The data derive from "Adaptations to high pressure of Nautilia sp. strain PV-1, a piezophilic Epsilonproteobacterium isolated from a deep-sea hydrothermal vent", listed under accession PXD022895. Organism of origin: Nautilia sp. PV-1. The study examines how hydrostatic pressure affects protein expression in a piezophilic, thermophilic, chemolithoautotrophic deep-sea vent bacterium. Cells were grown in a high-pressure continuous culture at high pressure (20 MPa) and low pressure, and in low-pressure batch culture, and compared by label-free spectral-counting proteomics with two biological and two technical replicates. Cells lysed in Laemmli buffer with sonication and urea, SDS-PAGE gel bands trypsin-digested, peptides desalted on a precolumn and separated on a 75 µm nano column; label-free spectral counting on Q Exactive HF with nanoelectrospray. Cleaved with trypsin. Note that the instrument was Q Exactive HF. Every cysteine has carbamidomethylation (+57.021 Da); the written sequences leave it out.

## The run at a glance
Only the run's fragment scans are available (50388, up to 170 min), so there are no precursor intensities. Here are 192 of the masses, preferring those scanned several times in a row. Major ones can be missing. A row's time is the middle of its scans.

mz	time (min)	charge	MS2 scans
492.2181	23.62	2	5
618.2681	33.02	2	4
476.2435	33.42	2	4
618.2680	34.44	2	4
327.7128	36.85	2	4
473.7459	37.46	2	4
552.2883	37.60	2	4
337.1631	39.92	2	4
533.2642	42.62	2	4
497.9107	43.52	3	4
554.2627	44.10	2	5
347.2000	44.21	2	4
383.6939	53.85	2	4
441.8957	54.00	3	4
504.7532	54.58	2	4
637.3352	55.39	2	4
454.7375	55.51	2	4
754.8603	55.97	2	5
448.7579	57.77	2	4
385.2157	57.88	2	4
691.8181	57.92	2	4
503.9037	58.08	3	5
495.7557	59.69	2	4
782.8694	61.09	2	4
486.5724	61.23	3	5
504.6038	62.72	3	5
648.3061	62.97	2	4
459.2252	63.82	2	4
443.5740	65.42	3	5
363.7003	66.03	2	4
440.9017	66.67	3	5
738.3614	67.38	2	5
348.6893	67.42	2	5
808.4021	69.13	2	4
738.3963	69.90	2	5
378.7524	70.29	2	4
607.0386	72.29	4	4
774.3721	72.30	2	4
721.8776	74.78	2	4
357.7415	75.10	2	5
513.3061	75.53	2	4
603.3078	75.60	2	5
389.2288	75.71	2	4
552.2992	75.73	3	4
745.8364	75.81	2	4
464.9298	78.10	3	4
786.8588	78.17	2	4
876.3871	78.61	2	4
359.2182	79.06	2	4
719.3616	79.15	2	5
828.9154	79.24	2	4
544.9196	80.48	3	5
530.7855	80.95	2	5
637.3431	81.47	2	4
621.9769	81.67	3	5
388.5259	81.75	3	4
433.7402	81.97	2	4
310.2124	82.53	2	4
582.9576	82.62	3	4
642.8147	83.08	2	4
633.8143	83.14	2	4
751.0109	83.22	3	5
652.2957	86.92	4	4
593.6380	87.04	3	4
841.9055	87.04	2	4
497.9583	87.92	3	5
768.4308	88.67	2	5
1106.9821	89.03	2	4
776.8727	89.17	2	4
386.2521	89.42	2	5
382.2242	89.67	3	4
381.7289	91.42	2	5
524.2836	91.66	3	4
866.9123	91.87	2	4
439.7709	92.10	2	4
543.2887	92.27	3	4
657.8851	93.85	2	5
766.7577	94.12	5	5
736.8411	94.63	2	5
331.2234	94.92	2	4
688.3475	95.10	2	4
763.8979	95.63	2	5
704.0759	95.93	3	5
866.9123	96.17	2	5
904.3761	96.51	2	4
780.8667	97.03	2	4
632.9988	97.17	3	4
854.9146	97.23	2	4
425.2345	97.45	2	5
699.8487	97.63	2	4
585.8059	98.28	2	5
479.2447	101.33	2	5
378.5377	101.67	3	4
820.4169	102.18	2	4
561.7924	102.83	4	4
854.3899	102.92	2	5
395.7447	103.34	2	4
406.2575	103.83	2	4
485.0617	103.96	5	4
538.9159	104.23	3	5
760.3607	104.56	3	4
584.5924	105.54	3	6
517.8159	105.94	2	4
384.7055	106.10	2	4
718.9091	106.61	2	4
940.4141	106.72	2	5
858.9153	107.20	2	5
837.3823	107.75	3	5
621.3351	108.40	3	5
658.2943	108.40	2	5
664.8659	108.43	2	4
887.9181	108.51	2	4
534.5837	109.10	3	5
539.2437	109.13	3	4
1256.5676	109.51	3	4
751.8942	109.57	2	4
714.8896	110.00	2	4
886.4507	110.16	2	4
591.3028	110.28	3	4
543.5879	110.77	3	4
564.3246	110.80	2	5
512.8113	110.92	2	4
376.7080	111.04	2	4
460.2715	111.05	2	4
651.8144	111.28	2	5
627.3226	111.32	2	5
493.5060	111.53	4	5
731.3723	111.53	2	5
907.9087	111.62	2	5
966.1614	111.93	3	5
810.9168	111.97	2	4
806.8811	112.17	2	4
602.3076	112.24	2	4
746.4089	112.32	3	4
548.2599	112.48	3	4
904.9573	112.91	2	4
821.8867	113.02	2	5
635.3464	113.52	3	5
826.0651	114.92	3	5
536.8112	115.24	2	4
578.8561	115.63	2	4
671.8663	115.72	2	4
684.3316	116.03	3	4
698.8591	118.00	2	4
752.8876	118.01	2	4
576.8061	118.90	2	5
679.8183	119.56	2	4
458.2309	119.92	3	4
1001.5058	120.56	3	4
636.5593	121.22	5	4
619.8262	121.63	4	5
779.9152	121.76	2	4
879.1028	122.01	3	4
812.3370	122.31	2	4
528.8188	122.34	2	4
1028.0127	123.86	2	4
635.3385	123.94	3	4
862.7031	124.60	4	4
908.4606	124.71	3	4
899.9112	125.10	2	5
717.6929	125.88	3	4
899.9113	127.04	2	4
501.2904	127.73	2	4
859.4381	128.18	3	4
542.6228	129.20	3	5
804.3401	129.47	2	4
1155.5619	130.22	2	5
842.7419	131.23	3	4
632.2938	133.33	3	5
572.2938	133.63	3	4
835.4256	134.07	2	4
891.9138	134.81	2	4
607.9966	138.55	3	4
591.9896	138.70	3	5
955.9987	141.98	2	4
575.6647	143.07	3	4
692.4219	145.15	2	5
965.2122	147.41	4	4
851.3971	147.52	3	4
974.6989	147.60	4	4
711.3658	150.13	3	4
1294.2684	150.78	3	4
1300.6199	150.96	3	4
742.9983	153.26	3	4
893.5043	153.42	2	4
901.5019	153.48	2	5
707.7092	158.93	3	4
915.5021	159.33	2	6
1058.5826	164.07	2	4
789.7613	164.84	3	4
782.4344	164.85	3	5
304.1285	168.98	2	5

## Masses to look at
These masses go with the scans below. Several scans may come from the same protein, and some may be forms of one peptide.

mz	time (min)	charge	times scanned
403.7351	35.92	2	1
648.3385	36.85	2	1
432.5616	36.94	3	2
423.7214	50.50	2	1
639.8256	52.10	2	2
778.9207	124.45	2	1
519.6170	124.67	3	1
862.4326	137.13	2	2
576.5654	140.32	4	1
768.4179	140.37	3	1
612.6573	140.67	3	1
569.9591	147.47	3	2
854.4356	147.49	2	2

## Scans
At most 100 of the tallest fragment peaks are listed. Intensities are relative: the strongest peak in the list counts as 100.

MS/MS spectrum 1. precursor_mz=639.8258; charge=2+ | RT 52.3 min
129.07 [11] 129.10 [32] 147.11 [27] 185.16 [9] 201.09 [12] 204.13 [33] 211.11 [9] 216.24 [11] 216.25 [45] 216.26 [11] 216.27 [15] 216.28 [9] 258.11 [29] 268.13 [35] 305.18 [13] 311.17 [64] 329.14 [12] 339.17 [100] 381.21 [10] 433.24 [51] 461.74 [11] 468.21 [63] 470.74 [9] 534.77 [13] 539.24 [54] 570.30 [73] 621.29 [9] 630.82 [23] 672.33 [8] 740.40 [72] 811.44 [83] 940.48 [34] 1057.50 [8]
Candidate: [Gln->pyro-Glu]-QVGAEAVAHGATGK (prob. 99%)
Annotation: internal-GA (129.07); y1-H2O (129.10); y1 (147.11); internal-AE (201.09); y2 (204.13); b2 (211.11); internal-GAE (258.11); b3 (268.13); y3 (305.18); a4 (311.17); internal-GAEA (329.14); b4 (339.17); y5 (433.24); y10-H2O²⁺ (461.74); b5 (468.21); y10²⁺ (470.74); y12²⁺ (534.77); b6 (539.24); y6 (570.30); b7-NH3 (621.29); precursor-H2O²⁺ (630.82); y8 (740.40); y9 (811.44); y10 (940.48); b12-H2O (1057.50)

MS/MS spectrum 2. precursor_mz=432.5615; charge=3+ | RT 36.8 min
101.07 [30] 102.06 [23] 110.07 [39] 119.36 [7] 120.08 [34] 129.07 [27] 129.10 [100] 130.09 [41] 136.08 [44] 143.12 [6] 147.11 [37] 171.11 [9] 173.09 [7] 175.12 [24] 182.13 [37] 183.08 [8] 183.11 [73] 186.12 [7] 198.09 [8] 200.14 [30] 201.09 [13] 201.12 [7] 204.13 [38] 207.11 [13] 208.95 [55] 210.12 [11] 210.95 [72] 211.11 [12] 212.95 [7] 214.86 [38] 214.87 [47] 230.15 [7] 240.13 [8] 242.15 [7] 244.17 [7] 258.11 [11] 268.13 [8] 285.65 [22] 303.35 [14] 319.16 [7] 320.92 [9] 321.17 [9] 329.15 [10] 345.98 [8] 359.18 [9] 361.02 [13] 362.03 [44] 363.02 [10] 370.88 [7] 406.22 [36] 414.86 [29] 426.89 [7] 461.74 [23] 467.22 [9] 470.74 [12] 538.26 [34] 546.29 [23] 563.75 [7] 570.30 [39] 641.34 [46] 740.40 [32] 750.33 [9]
Compared with scan 1, the neutral mass is about 17.03 Da heavier. The peaks in common include scan 1's y1, y2, y6, y8 and y10²⁺.
Candidate: QVGAEAVAHGATGK (prob. 99%)
Annotation: a1 (101.07); immonium E (102.06); immonium H (110.07); y1-H2O (129.10); y1-NH3 (130.09); y1 (147.11); y2-H2O (186.12); a2 (200.14); y2 (204.13); b2-H2O (210.12); b2-NH3 (211.11); internal-AVA (242.15); internal-GAE (258.11); b3-NH3 (268.13); y6²⁺ (285.65); y7²⁺ (321.17); internal-GAEA (329.15); y9²⁺ (406.22); y10-H2O²⁺ (461.74); b5-H2O (467.22); y10²⁺ (470.74); b6-H2O (538.26); y6 (570.30); y7 (641.34); y8 (740.40)

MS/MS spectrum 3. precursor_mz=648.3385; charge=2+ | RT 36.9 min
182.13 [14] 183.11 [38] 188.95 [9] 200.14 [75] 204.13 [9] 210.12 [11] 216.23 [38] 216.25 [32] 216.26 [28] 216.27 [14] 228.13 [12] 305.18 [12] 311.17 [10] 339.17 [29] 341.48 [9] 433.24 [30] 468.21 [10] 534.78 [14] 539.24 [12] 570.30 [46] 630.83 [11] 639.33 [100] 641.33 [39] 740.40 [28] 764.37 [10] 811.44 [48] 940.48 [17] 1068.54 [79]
The same neutral mass as scan 2, in a different charge state and at about the same time. The peaks in common include scan 2's y2, y6, y7 and y8.
Candidate: QVGAEAVAHGATGK (prob. 99%)
Annotation: a2 (200.14); y2 (204.13); b2-H2O (210.12); b2 (228.13); y3 (305.18); b4-NH3 (339.17); y5 (433.24); b5-NH3 (468.21); y12²⁺ (534.78); b6-NH3 (539.24); y6 (570.30); precursor-H2O²⁺ (639.33); y7 (641.33); y8 (740.40); y9 (811.44); y10 (940.48); y12 (1068.54)

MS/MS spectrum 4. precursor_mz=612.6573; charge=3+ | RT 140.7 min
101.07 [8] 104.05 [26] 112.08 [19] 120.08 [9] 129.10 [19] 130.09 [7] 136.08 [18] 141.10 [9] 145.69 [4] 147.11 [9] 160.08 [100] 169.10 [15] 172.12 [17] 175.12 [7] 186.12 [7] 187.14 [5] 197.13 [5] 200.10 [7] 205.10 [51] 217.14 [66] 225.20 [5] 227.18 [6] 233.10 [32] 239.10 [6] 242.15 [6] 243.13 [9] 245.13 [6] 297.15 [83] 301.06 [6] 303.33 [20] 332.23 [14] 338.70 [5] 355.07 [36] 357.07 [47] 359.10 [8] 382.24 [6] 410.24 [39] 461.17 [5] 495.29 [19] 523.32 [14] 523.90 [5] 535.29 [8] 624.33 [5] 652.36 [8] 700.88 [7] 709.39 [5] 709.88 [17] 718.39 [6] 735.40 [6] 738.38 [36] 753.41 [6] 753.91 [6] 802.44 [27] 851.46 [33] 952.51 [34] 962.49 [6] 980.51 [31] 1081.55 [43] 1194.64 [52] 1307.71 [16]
Candidate: MTPAQILETLNEYGKK (prob. 99%)
Annotation: immonium Q (101.07); immonium M (104.05); y1-H2O (129.10); y1-NH3 (130.09); immonium Y (136.08); internal-PA-CO (141.10); y1 (147.11); internal-PA (169.10); internal-GK (186.12); internal-AQ (200.10); a2 (205.10); internal-IL (227.18); b2 (233.10); internal-QI (242.15); internal-LE (243.13); internal-PAQ (297.15); y3 (332.23); internal-PAQI (410.24); y4 (495.29); internal-PAQIL (523.32); y14³⁺ (535.29); y5 (624.33); internal-PAQILE (652.36); y12-H2O²⁺ (709.39); y12-NH3²⁺ (709.88); y12²⁺ (718.39); y6 (738.38); y13²⁺ (753.91); y14²⁺ (802.44); y7 (851.46); y8 (952.51); y9 (1081.55); y10 (1194.64); y11 (1307.71)

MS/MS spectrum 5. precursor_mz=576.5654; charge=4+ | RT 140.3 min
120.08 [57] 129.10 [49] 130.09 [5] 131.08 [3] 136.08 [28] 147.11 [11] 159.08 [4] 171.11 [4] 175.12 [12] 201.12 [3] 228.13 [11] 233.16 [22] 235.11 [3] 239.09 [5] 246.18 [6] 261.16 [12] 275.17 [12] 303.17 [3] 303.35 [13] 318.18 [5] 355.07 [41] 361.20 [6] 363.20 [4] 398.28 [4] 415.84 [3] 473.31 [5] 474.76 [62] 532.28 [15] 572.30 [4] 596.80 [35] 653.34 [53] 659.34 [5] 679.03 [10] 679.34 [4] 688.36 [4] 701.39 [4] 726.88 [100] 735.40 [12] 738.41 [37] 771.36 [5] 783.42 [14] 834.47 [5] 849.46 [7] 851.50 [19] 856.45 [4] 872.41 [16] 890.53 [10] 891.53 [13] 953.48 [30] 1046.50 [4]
Candidate: LGVKPENIFIEDLRED[Methyl]FVR (prob. 55%); LGVKPENIFIEDLRE[Methyl]DFVR (prob. 30%); something unlisted (prob. 15%)
Annotation, assuming the first: immonium F (120.08); b2 (171.11); y1 (175.12); internal-NI (228.13); internal-IF-CO (233.16); internal-IF (261.16); b7-NH3²⁺ (361.20); b4 (398.28); y7²⁺ (474.76); y8²⁺ (532.28); y9²⁺ (596.80); y10²⁺ (653.34); y5 (679.34); y11²⁺ (726.88); b7 (738.41); y12²⁺ (783.42); b8-NH3 (834.47); b8 (851.50); y15²⁺ (953.48)

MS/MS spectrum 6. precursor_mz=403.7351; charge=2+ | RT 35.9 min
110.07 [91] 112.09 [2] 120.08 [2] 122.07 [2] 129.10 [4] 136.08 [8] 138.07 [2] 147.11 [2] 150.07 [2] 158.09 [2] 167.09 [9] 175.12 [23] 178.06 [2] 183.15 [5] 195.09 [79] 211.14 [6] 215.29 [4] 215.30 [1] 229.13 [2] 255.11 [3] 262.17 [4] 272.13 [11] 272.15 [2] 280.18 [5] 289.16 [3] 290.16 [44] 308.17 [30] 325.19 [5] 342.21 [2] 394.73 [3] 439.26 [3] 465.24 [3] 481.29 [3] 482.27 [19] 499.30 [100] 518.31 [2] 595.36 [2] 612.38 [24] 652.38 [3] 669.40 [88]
Candidate: HGIPINR (prob. 99%)
Annotation: immonium H (110.07); immonium R-NH3 (112.09); y1-NH3 (158.09); a2 (167.09); y1 (175.12); internal-IP-CO (183.15); b2 (195.09); internal-IP (211.14); y2-NH3 (272.13); a3 (280.18); y2 (289.16); b3-H2O (290.16); b3 (308.17); internal-PIN (325.19); precursor-H2O²⁺ (394.73); y4-H2O (481.29); y4-NH3 (482.27); y4 (499.30); b5 (518.31); y5-NH3 (595.36); y5 (612.38); y6-NH3 (652.38); y6 (669.40)

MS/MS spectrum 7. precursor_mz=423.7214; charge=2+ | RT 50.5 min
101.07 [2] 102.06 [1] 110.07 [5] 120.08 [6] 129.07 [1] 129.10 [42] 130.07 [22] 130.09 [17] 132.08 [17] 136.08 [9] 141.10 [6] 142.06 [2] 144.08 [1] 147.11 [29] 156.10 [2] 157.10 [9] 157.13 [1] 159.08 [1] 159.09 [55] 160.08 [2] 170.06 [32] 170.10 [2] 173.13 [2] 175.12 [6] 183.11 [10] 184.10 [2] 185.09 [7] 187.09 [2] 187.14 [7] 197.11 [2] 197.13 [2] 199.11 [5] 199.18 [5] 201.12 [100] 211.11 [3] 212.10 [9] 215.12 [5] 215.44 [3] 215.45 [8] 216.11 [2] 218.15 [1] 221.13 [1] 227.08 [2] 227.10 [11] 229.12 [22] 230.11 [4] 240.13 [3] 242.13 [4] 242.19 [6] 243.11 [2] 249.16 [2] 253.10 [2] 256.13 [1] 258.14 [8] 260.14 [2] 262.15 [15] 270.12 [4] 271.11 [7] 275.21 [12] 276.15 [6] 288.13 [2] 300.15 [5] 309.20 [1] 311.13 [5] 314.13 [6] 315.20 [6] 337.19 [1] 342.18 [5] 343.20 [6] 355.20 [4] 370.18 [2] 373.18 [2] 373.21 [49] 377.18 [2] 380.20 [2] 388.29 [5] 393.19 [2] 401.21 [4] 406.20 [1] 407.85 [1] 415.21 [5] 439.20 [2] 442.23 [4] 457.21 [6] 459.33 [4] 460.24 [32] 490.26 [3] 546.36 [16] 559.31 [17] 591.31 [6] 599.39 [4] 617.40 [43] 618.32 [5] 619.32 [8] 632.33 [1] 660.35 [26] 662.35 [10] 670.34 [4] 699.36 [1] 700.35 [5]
Candidate: WTVSPEK (prob. 99%)
Annotation: immonium E (102.06); y1-H2O (129.10); y1-NH3 (130.09); y1 (147.11); immonium W (159.09); y2-H2O (258.14); a2 (260.14); b2-H2O (270.12); y2 (276.15); b2 (288.13); internal-SPE (314.13); y3-H2O (355.20); y3 (373.21); precursor-NH3²⁺ (415.21); y4-H2O (442.23); y4 (460.24); y5 (559.31); y6 (660.35)

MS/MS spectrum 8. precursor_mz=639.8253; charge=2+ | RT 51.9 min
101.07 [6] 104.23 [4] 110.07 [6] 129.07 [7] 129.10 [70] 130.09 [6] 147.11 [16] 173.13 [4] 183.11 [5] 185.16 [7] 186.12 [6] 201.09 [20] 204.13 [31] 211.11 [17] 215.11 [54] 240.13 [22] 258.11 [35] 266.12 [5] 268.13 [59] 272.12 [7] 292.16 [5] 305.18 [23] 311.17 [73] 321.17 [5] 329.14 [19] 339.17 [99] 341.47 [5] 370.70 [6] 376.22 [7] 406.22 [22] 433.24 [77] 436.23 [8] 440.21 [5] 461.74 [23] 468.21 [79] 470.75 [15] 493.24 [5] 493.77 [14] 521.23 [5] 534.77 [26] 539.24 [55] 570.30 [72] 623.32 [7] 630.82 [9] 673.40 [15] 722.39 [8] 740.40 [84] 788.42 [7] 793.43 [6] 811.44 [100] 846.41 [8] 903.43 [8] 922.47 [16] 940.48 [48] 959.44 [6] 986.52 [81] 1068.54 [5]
Same precursor as scan 1 and at about the same time. Recurring here: that scan's y3, y5, y6, y8, y9, y10, y10²⁺ and y12²⁺.
Candidate: [Gln->pyro-Glu]-QVGAEAVAHGATGK (prob. 99%)
Annotation: immonium Q (101.07); immonium H (110.07); internal-GA (129.07); y1-H2O (129.10); y1-NH3 (130.09); y1 (147.11); a2 (183.11); y2-H2O (186.12); internal-AE (201.09); y2 (204.13); b2 (211.11); a3 (240.13); internal-GAE (258.11); internal-AHG (266.12); b3 (268.13); internal-AEA (272.12); y3 (305.18); a4 (311.17); y7²⁺ (321.17); internal-GAEA (329.14); b4 (339.17); y8²⁺ (370.70); y4 (376.22); y9²⁺ (406.22); y5 (433.24); a5 (440.21); y10-H2O²⁺ (461.74); b5 (468.21); y10²⁺ (470.75); b6-H2O (521.23); y12²⁺ (534.77); b6 (539.24); y6 (570.30); y7-H2O (623.32); precursor-H2O²⁺ (630.82); y8-H2O (722.39); y8 (740.40); y9-H2O (793.43); y9 (811.44); b9 (846.41); b10 (903.43); y10-H2O (922.47); y10 (940.48); y12 (1068.54)

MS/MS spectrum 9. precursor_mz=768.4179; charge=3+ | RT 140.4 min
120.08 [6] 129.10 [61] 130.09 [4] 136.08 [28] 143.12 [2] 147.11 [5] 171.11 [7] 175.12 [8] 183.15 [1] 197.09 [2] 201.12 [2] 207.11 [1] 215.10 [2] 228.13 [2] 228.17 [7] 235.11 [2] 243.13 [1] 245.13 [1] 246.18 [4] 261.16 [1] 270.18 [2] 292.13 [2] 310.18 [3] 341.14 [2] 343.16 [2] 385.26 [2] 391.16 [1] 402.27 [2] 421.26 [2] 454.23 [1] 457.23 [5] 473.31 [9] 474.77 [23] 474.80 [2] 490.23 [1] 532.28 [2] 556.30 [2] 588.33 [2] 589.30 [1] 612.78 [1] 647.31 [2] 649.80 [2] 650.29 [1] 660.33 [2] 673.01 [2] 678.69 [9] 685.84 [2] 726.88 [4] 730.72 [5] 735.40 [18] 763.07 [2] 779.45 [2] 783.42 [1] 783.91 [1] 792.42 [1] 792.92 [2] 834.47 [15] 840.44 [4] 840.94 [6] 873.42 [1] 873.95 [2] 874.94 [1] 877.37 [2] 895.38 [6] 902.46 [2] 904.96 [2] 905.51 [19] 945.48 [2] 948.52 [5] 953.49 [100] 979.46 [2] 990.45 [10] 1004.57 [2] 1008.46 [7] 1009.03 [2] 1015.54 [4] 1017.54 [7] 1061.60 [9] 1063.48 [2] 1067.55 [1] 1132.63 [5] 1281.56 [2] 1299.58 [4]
Candidate: LGVKPENIFIEDLR[Methyl]EDFVR (prob. 45%); LGVKPENIFIEDLRED[Methyl]FVR (prob. 30%); LGVKPENIFIEDLRE[Methyl]DFVR (prob. 15%)
Annotation, assuming the first: immonium F (120.08); a2 (143.12); b2 (171.11); y1 (175.12); b3 (270.18); internal-PEN (341.14); y3 (421.26); internal-PENI (454.23); y7²⁺ (474.77); y8²⁺ (532.28); y5-H2O (647.31); y16³⁺ (678.69); y11²⁺ (726.88); y18³⁺ (730.72); y12²⁺ (783.42); b8-NH3 (834.47); y13²⁺ (840.44); y13²⁺ 13C (840.94); y14²⁺ (904.96); y7 (948.52); y15²⁺ (953.49); y16-NH3²⁺ (1009.03); b17²⁺ (1015.54); y16²⁺ (1017.54)

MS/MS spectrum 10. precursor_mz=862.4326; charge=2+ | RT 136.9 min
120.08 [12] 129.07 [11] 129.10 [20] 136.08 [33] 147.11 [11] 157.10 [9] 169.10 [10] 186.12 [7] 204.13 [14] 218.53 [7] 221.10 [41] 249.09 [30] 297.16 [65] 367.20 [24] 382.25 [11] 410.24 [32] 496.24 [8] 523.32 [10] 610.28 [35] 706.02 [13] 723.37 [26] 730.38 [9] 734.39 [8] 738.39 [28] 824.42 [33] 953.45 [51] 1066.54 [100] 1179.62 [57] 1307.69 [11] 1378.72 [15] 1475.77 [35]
Candidate: M[Oxidation]TPAQILETLNEYGK (prob. 99%)
Annotation: y1-H2O (129.10); immonium Y (136.08); y1 (147.11); internal-PA (169.10); y2-H2O (186.12); y2 (204.13); a2 (221.10); b2 (249.09); internal-PAQ (297.16); y3 (367.20); internal-PAQI (410.24); y4 (496.24); internal-PAQIL (523.32); y5 (610.28); y6 (723.37); y13²⁺ (738.39); y7 (824.42); y8 (953.45); y9 (1066.54); y10 (1179.62); y11 (1307.69); y12 (1378.72); y13 (1475.77)

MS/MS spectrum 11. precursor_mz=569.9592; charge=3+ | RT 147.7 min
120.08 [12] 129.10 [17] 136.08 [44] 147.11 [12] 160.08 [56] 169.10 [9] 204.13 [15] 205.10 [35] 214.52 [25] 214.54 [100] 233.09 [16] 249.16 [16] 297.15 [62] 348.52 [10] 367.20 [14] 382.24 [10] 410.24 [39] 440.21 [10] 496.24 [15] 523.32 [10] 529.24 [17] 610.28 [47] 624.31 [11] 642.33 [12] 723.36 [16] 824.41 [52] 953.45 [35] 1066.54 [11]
Compared with scan 10, the neutral mass is about 15.99 Da lighter. Shared peaks include that scan's y2, y3, y4, y5, y6, y7, y8 and y9. Shifted by that mass: that scan's b2 to 233.09.
Candidate: MTPAQILETLNEYGK (prob. 99%)
Annotation: y1-H2O (129.10); immonium Y (136.08); y1 (147.11); internal-PA (169.10); y2 (204.13); a2 (205.10); b2 (233.09); internal-PAQ (297.15); y3 (367.20); internal-PAQI (410.24); y4 (496.24); internal-PAQIL (523.32); b5 (529.24); y5 (610.28); b6-H2O (624.31); b6 (642.33); y6 (723.36); y7 (824.41); y8 (953.45); y9 (1066.54)

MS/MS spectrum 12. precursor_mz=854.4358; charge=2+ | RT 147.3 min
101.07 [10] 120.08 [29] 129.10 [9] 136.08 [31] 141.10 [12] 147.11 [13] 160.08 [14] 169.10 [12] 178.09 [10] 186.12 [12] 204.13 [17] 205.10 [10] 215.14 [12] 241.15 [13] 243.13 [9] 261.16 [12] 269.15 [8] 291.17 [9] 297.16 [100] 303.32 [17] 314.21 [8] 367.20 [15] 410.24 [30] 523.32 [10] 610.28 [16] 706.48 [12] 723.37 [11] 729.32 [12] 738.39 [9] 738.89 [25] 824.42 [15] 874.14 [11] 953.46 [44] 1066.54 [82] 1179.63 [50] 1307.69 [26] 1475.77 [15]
Same neutral mass as scan 11, in a different charge state and at about the same time. Shared peaks include that scan's y1, y2, y3, y5, y6, y7, y8 and y9.
Candidate: MTPAQILETLNEYGK (prob. 99%)
Annotation: immonium Q (101.07); y1-H2O (129.10); immonium Y (136.08); internal-PA-CO (141.10); y1 (147.11); internal-PA (169.10); y2-H2O (186.12); y2 (204.13); a2 (205.10); internal-TL (215.14); internal-LE (243.13); internal-PAQ (297.16); y3 (367.20); internal-PAQI (410.24); internal-PAQIL (523.32); y5 (610.28); y6 (723.37); y13²⁺ (738.39); y7 (824.42); y8 (953.46); y9 (1066.54); y10 (1179.63); y11 (1307.69); y13 (1475.77)

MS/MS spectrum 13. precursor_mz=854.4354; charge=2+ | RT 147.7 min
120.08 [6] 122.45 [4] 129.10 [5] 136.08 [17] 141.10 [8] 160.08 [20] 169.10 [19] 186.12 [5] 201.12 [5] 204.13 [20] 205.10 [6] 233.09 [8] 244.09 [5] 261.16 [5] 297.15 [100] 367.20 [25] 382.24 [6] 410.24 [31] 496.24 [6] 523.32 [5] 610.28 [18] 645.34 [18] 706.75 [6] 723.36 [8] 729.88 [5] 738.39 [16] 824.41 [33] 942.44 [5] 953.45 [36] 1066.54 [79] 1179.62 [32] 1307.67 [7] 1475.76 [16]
Same neutral mass as scan 11, in a different charge state and at about the same time. The peaks in common include scan 11's y2, y3, y4, y5, y6, y7, y8 and y9.
Candidate: MTPAQILETLNEYGK (prob. 99%)
Annotation: y1-H2O (129.10); immonium Y (136.08); internal-PA-CO (141.10); internal-PA (169.10); y2-H2O (186.12); y2 (204.13); a2 (205.10); b2 (233.09); internal-NE (244.09); internal-PAQ (297.15); y3 (367.20); internal-PAQI (410.24); y4 (496.24); internal-PAQIL (523.32); y5 (610.28); y11-H2O²⁺ (645.34); y6 (723.36); y13-NH3²⁺ (729.88); y13²⁺ (738.39); y7 (824.41); y8 (953.45); y9 (1066.54); y10 (1179.62); y11 (1307.67); y13 (1475.76)

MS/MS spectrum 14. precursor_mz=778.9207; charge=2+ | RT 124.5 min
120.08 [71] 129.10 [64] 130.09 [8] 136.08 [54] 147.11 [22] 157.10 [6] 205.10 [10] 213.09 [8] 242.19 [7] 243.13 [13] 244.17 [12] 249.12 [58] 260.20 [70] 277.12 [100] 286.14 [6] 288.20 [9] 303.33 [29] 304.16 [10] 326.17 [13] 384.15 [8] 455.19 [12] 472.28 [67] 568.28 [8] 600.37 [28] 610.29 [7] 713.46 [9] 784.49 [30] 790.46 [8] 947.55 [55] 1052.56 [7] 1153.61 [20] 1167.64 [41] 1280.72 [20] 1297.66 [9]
Candidate: FELGYYALKPDIK (prob. 99%)
Annotation: immonium F (120.08); y1-H2O (129.10); y1-NH3 (130.09); immonium Y (136.08); y1 (147.11); internal-PD (213.09); y2-H2O (242.19); internal-EL (243.13); a2 (249.12); y2 (260.20); b2 (277.12); internal-PDI (326.17); internal-GYY (384.15); internal-GYYA (455.19); y4 (472.28); y5 (600.37); b5 (610.29); y6 (713.46); y7 (784.49); y8 (947.55); y10 (1167.64); y11 (1280.72); b11 (1297.66)

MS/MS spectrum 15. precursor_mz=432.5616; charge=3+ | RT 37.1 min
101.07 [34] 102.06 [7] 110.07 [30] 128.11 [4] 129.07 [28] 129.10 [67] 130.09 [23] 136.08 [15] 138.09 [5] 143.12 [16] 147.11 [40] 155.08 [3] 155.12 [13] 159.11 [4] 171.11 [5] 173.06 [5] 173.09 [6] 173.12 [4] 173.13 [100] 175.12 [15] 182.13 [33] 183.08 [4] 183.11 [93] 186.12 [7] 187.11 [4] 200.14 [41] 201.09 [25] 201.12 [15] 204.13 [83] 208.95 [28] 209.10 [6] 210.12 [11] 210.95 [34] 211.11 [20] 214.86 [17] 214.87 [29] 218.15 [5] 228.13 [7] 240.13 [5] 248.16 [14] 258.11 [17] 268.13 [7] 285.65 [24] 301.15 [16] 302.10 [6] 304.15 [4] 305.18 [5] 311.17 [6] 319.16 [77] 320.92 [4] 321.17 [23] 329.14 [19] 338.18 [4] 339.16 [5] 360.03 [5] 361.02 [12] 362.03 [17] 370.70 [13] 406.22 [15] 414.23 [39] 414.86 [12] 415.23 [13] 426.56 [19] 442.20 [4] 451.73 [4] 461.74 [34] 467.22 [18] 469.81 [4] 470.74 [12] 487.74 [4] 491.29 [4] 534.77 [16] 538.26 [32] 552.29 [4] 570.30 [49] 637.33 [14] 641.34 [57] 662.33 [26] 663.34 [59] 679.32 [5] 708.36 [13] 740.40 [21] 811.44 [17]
Same precursor as scan 2 and at about the same time. Shared peaks include that scan's y2, y6, y6²⁺, y7, y7²⁺, y8, y9²⁺ and y10²⁺.
Candidate: QVGAEAVAHGATGK (prob. 99%)
Annotation: a1 (101.07); immonium E (102.06); immonium H (110.07); internal-GA (129.07); y1-H2O (129.10); y1-NH3 (130.09); internal-AV-CO (143.12); y1 (147.11); internal-AT-H2O (155.08); internal-AV (171.11); internal-AT (173.09); internal-AE-H2O (183.08); y2-H2O (186.12); y2-NH3 (187.11); a2 (200.14); internal-AE (201.09); y2 (204.13); internal-AH (209.10); b2-H2O (210.12); b2-NH3 (211.11); b2 (228.13); internal-GAE (258.11); b3-NH3 (268.13); y6²⁺ (285.65); y3 (305.18); y7²⁺ (321.17); internal-GAEA (329.14); b4-H2O (338.18); b4-NH3 (339.16); y8²⁺ (370.70); y9²⁺ (406.22); y5-H2O (415.23); precursor-H2O³⁺ (426.56); b10-H2O²⁺ (451.73); y10-H2O²⁺ (461.74); b5-H2O (467.22); y10²⁺ (470.74); y12²⁺ (534.77); b6-H2O (538.26); y6-H2O (552.29); y6 (570.30); b7-H2O (637.33); y7 (641.34); b8-H2O (708.36); y8 (740.40); y9 (811.44)

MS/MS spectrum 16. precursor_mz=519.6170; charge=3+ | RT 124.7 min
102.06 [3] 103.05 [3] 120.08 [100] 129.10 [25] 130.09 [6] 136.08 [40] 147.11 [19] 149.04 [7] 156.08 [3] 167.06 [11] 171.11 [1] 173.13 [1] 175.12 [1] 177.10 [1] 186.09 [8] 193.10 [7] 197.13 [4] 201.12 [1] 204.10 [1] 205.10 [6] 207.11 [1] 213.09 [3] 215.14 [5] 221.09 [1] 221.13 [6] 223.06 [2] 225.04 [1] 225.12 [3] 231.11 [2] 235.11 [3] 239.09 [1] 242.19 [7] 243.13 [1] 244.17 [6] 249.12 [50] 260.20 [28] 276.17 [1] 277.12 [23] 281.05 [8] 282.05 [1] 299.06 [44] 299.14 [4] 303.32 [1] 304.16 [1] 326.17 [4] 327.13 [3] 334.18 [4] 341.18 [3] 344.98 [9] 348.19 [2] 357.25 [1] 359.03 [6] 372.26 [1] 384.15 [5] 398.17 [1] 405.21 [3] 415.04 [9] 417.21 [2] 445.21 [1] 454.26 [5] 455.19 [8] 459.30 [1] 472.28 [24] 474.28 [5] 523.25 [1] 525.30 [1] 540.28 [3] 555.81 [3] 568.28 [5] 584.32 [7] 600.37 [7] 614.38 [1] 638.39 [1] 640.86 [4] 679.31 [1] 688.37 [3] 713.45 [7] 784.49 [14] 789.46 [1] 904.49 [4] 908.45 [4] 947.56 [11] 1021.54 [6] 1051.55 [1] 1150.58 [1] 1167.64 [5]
The same neutral mass as scan 14, at another charge and at about the same time. Shared peaks include that scan's y1, y2, y4, y5, y6, y7, y8 and y10.
Candidate: FELGYYALKPDIK (prob. 99%)
Annotation: immonium E (102.06); immonium F (120.08); y1-H2O (129.10); y1-NH3 (130.09); immonium Y (136.08); y1 (147.11); internal-LG (171.11); internal-GY-CO (193.10); internal-YA-CO (207.11); internal-PD (213.09); internal-EL-CO (215.14); internal-GY (221.09); internal-EL-H2O (225.12); internal-YA (235.11); y2-H2O (242.19); internal-EL (243.13); a2 (249.12); y2 (260.20); b2 (277.12); internal-YY-CO (299.14); internal-PDI (326.17); internal-YY (327.13); internal-LGY (334.18); internal-KPD (341.18); internal-YAL (348.19); internal-GYY (384.15); internal-YYA (398.17); y4-H2O (454.26); internal-GYYA (455.19); y4 (472.28); y8²⁺ (474.28); y9²⁺ (555.81); y10²⁺ (584.32); y5 (600.37); y11²⁺ (640.86); y6 (713.45); y7 (784.49); y8 (947.56); y10 (1167.64)
Probable second peptide in the scan: FGVVTFDGNVFKPK, 3+, precursor 518.95. Ions: b2 (205.10); y2 (244.17); b3 (304.16); y3 (372.26); y7 (789.46); y8 (904.49); y9 (1051.55)

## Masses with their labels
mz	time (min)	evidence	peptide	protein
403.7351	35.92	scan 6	HGIPINR	argG
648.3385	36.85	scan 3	QVGAEAVAHGATGK	argG
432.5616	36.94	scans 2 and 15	QVGAEAVAHGATGK	argG
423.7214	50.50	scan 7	WTVSPEK	argG
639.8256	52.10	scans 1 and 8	[Gln->pyro-Glu]-QVGAEAVAHGATGK	argG
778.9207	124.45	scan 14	FELGYYALKPDIK	argG
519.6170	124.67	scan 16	FELGYYALKPDIK	argG
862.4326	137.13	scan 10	M[Oxidation]TPAQILETLNEYGK	argG
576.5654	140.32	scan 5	LGVKPENIFIEDLRED[Methyl]FVR (site uncertain)	argG
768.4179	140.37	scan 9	LGVKPENIFIEDLR[Methyl]EDFVR (site uncertain)	argG
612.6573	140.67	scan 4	MTPAQILETLNEYGKK	argG
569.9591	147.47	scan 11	MTPAQILETLNEYGK	argG
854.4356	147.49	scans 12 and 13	MTPAQILETLNEYGK	argG

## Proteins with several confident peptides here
- Scans 1, 2, 3, 4, 5, 6, 7, 8, 9, 10, 11, 12, 13, 14, 15 and 16: 7 peptides of Argininosuccinate synthase (argG, B9LA09, Nautilia profundicola). These scans cover residues 51-69, 107-120, 127-139, 162-168, 205-211 and 236-251 of its 400 residues.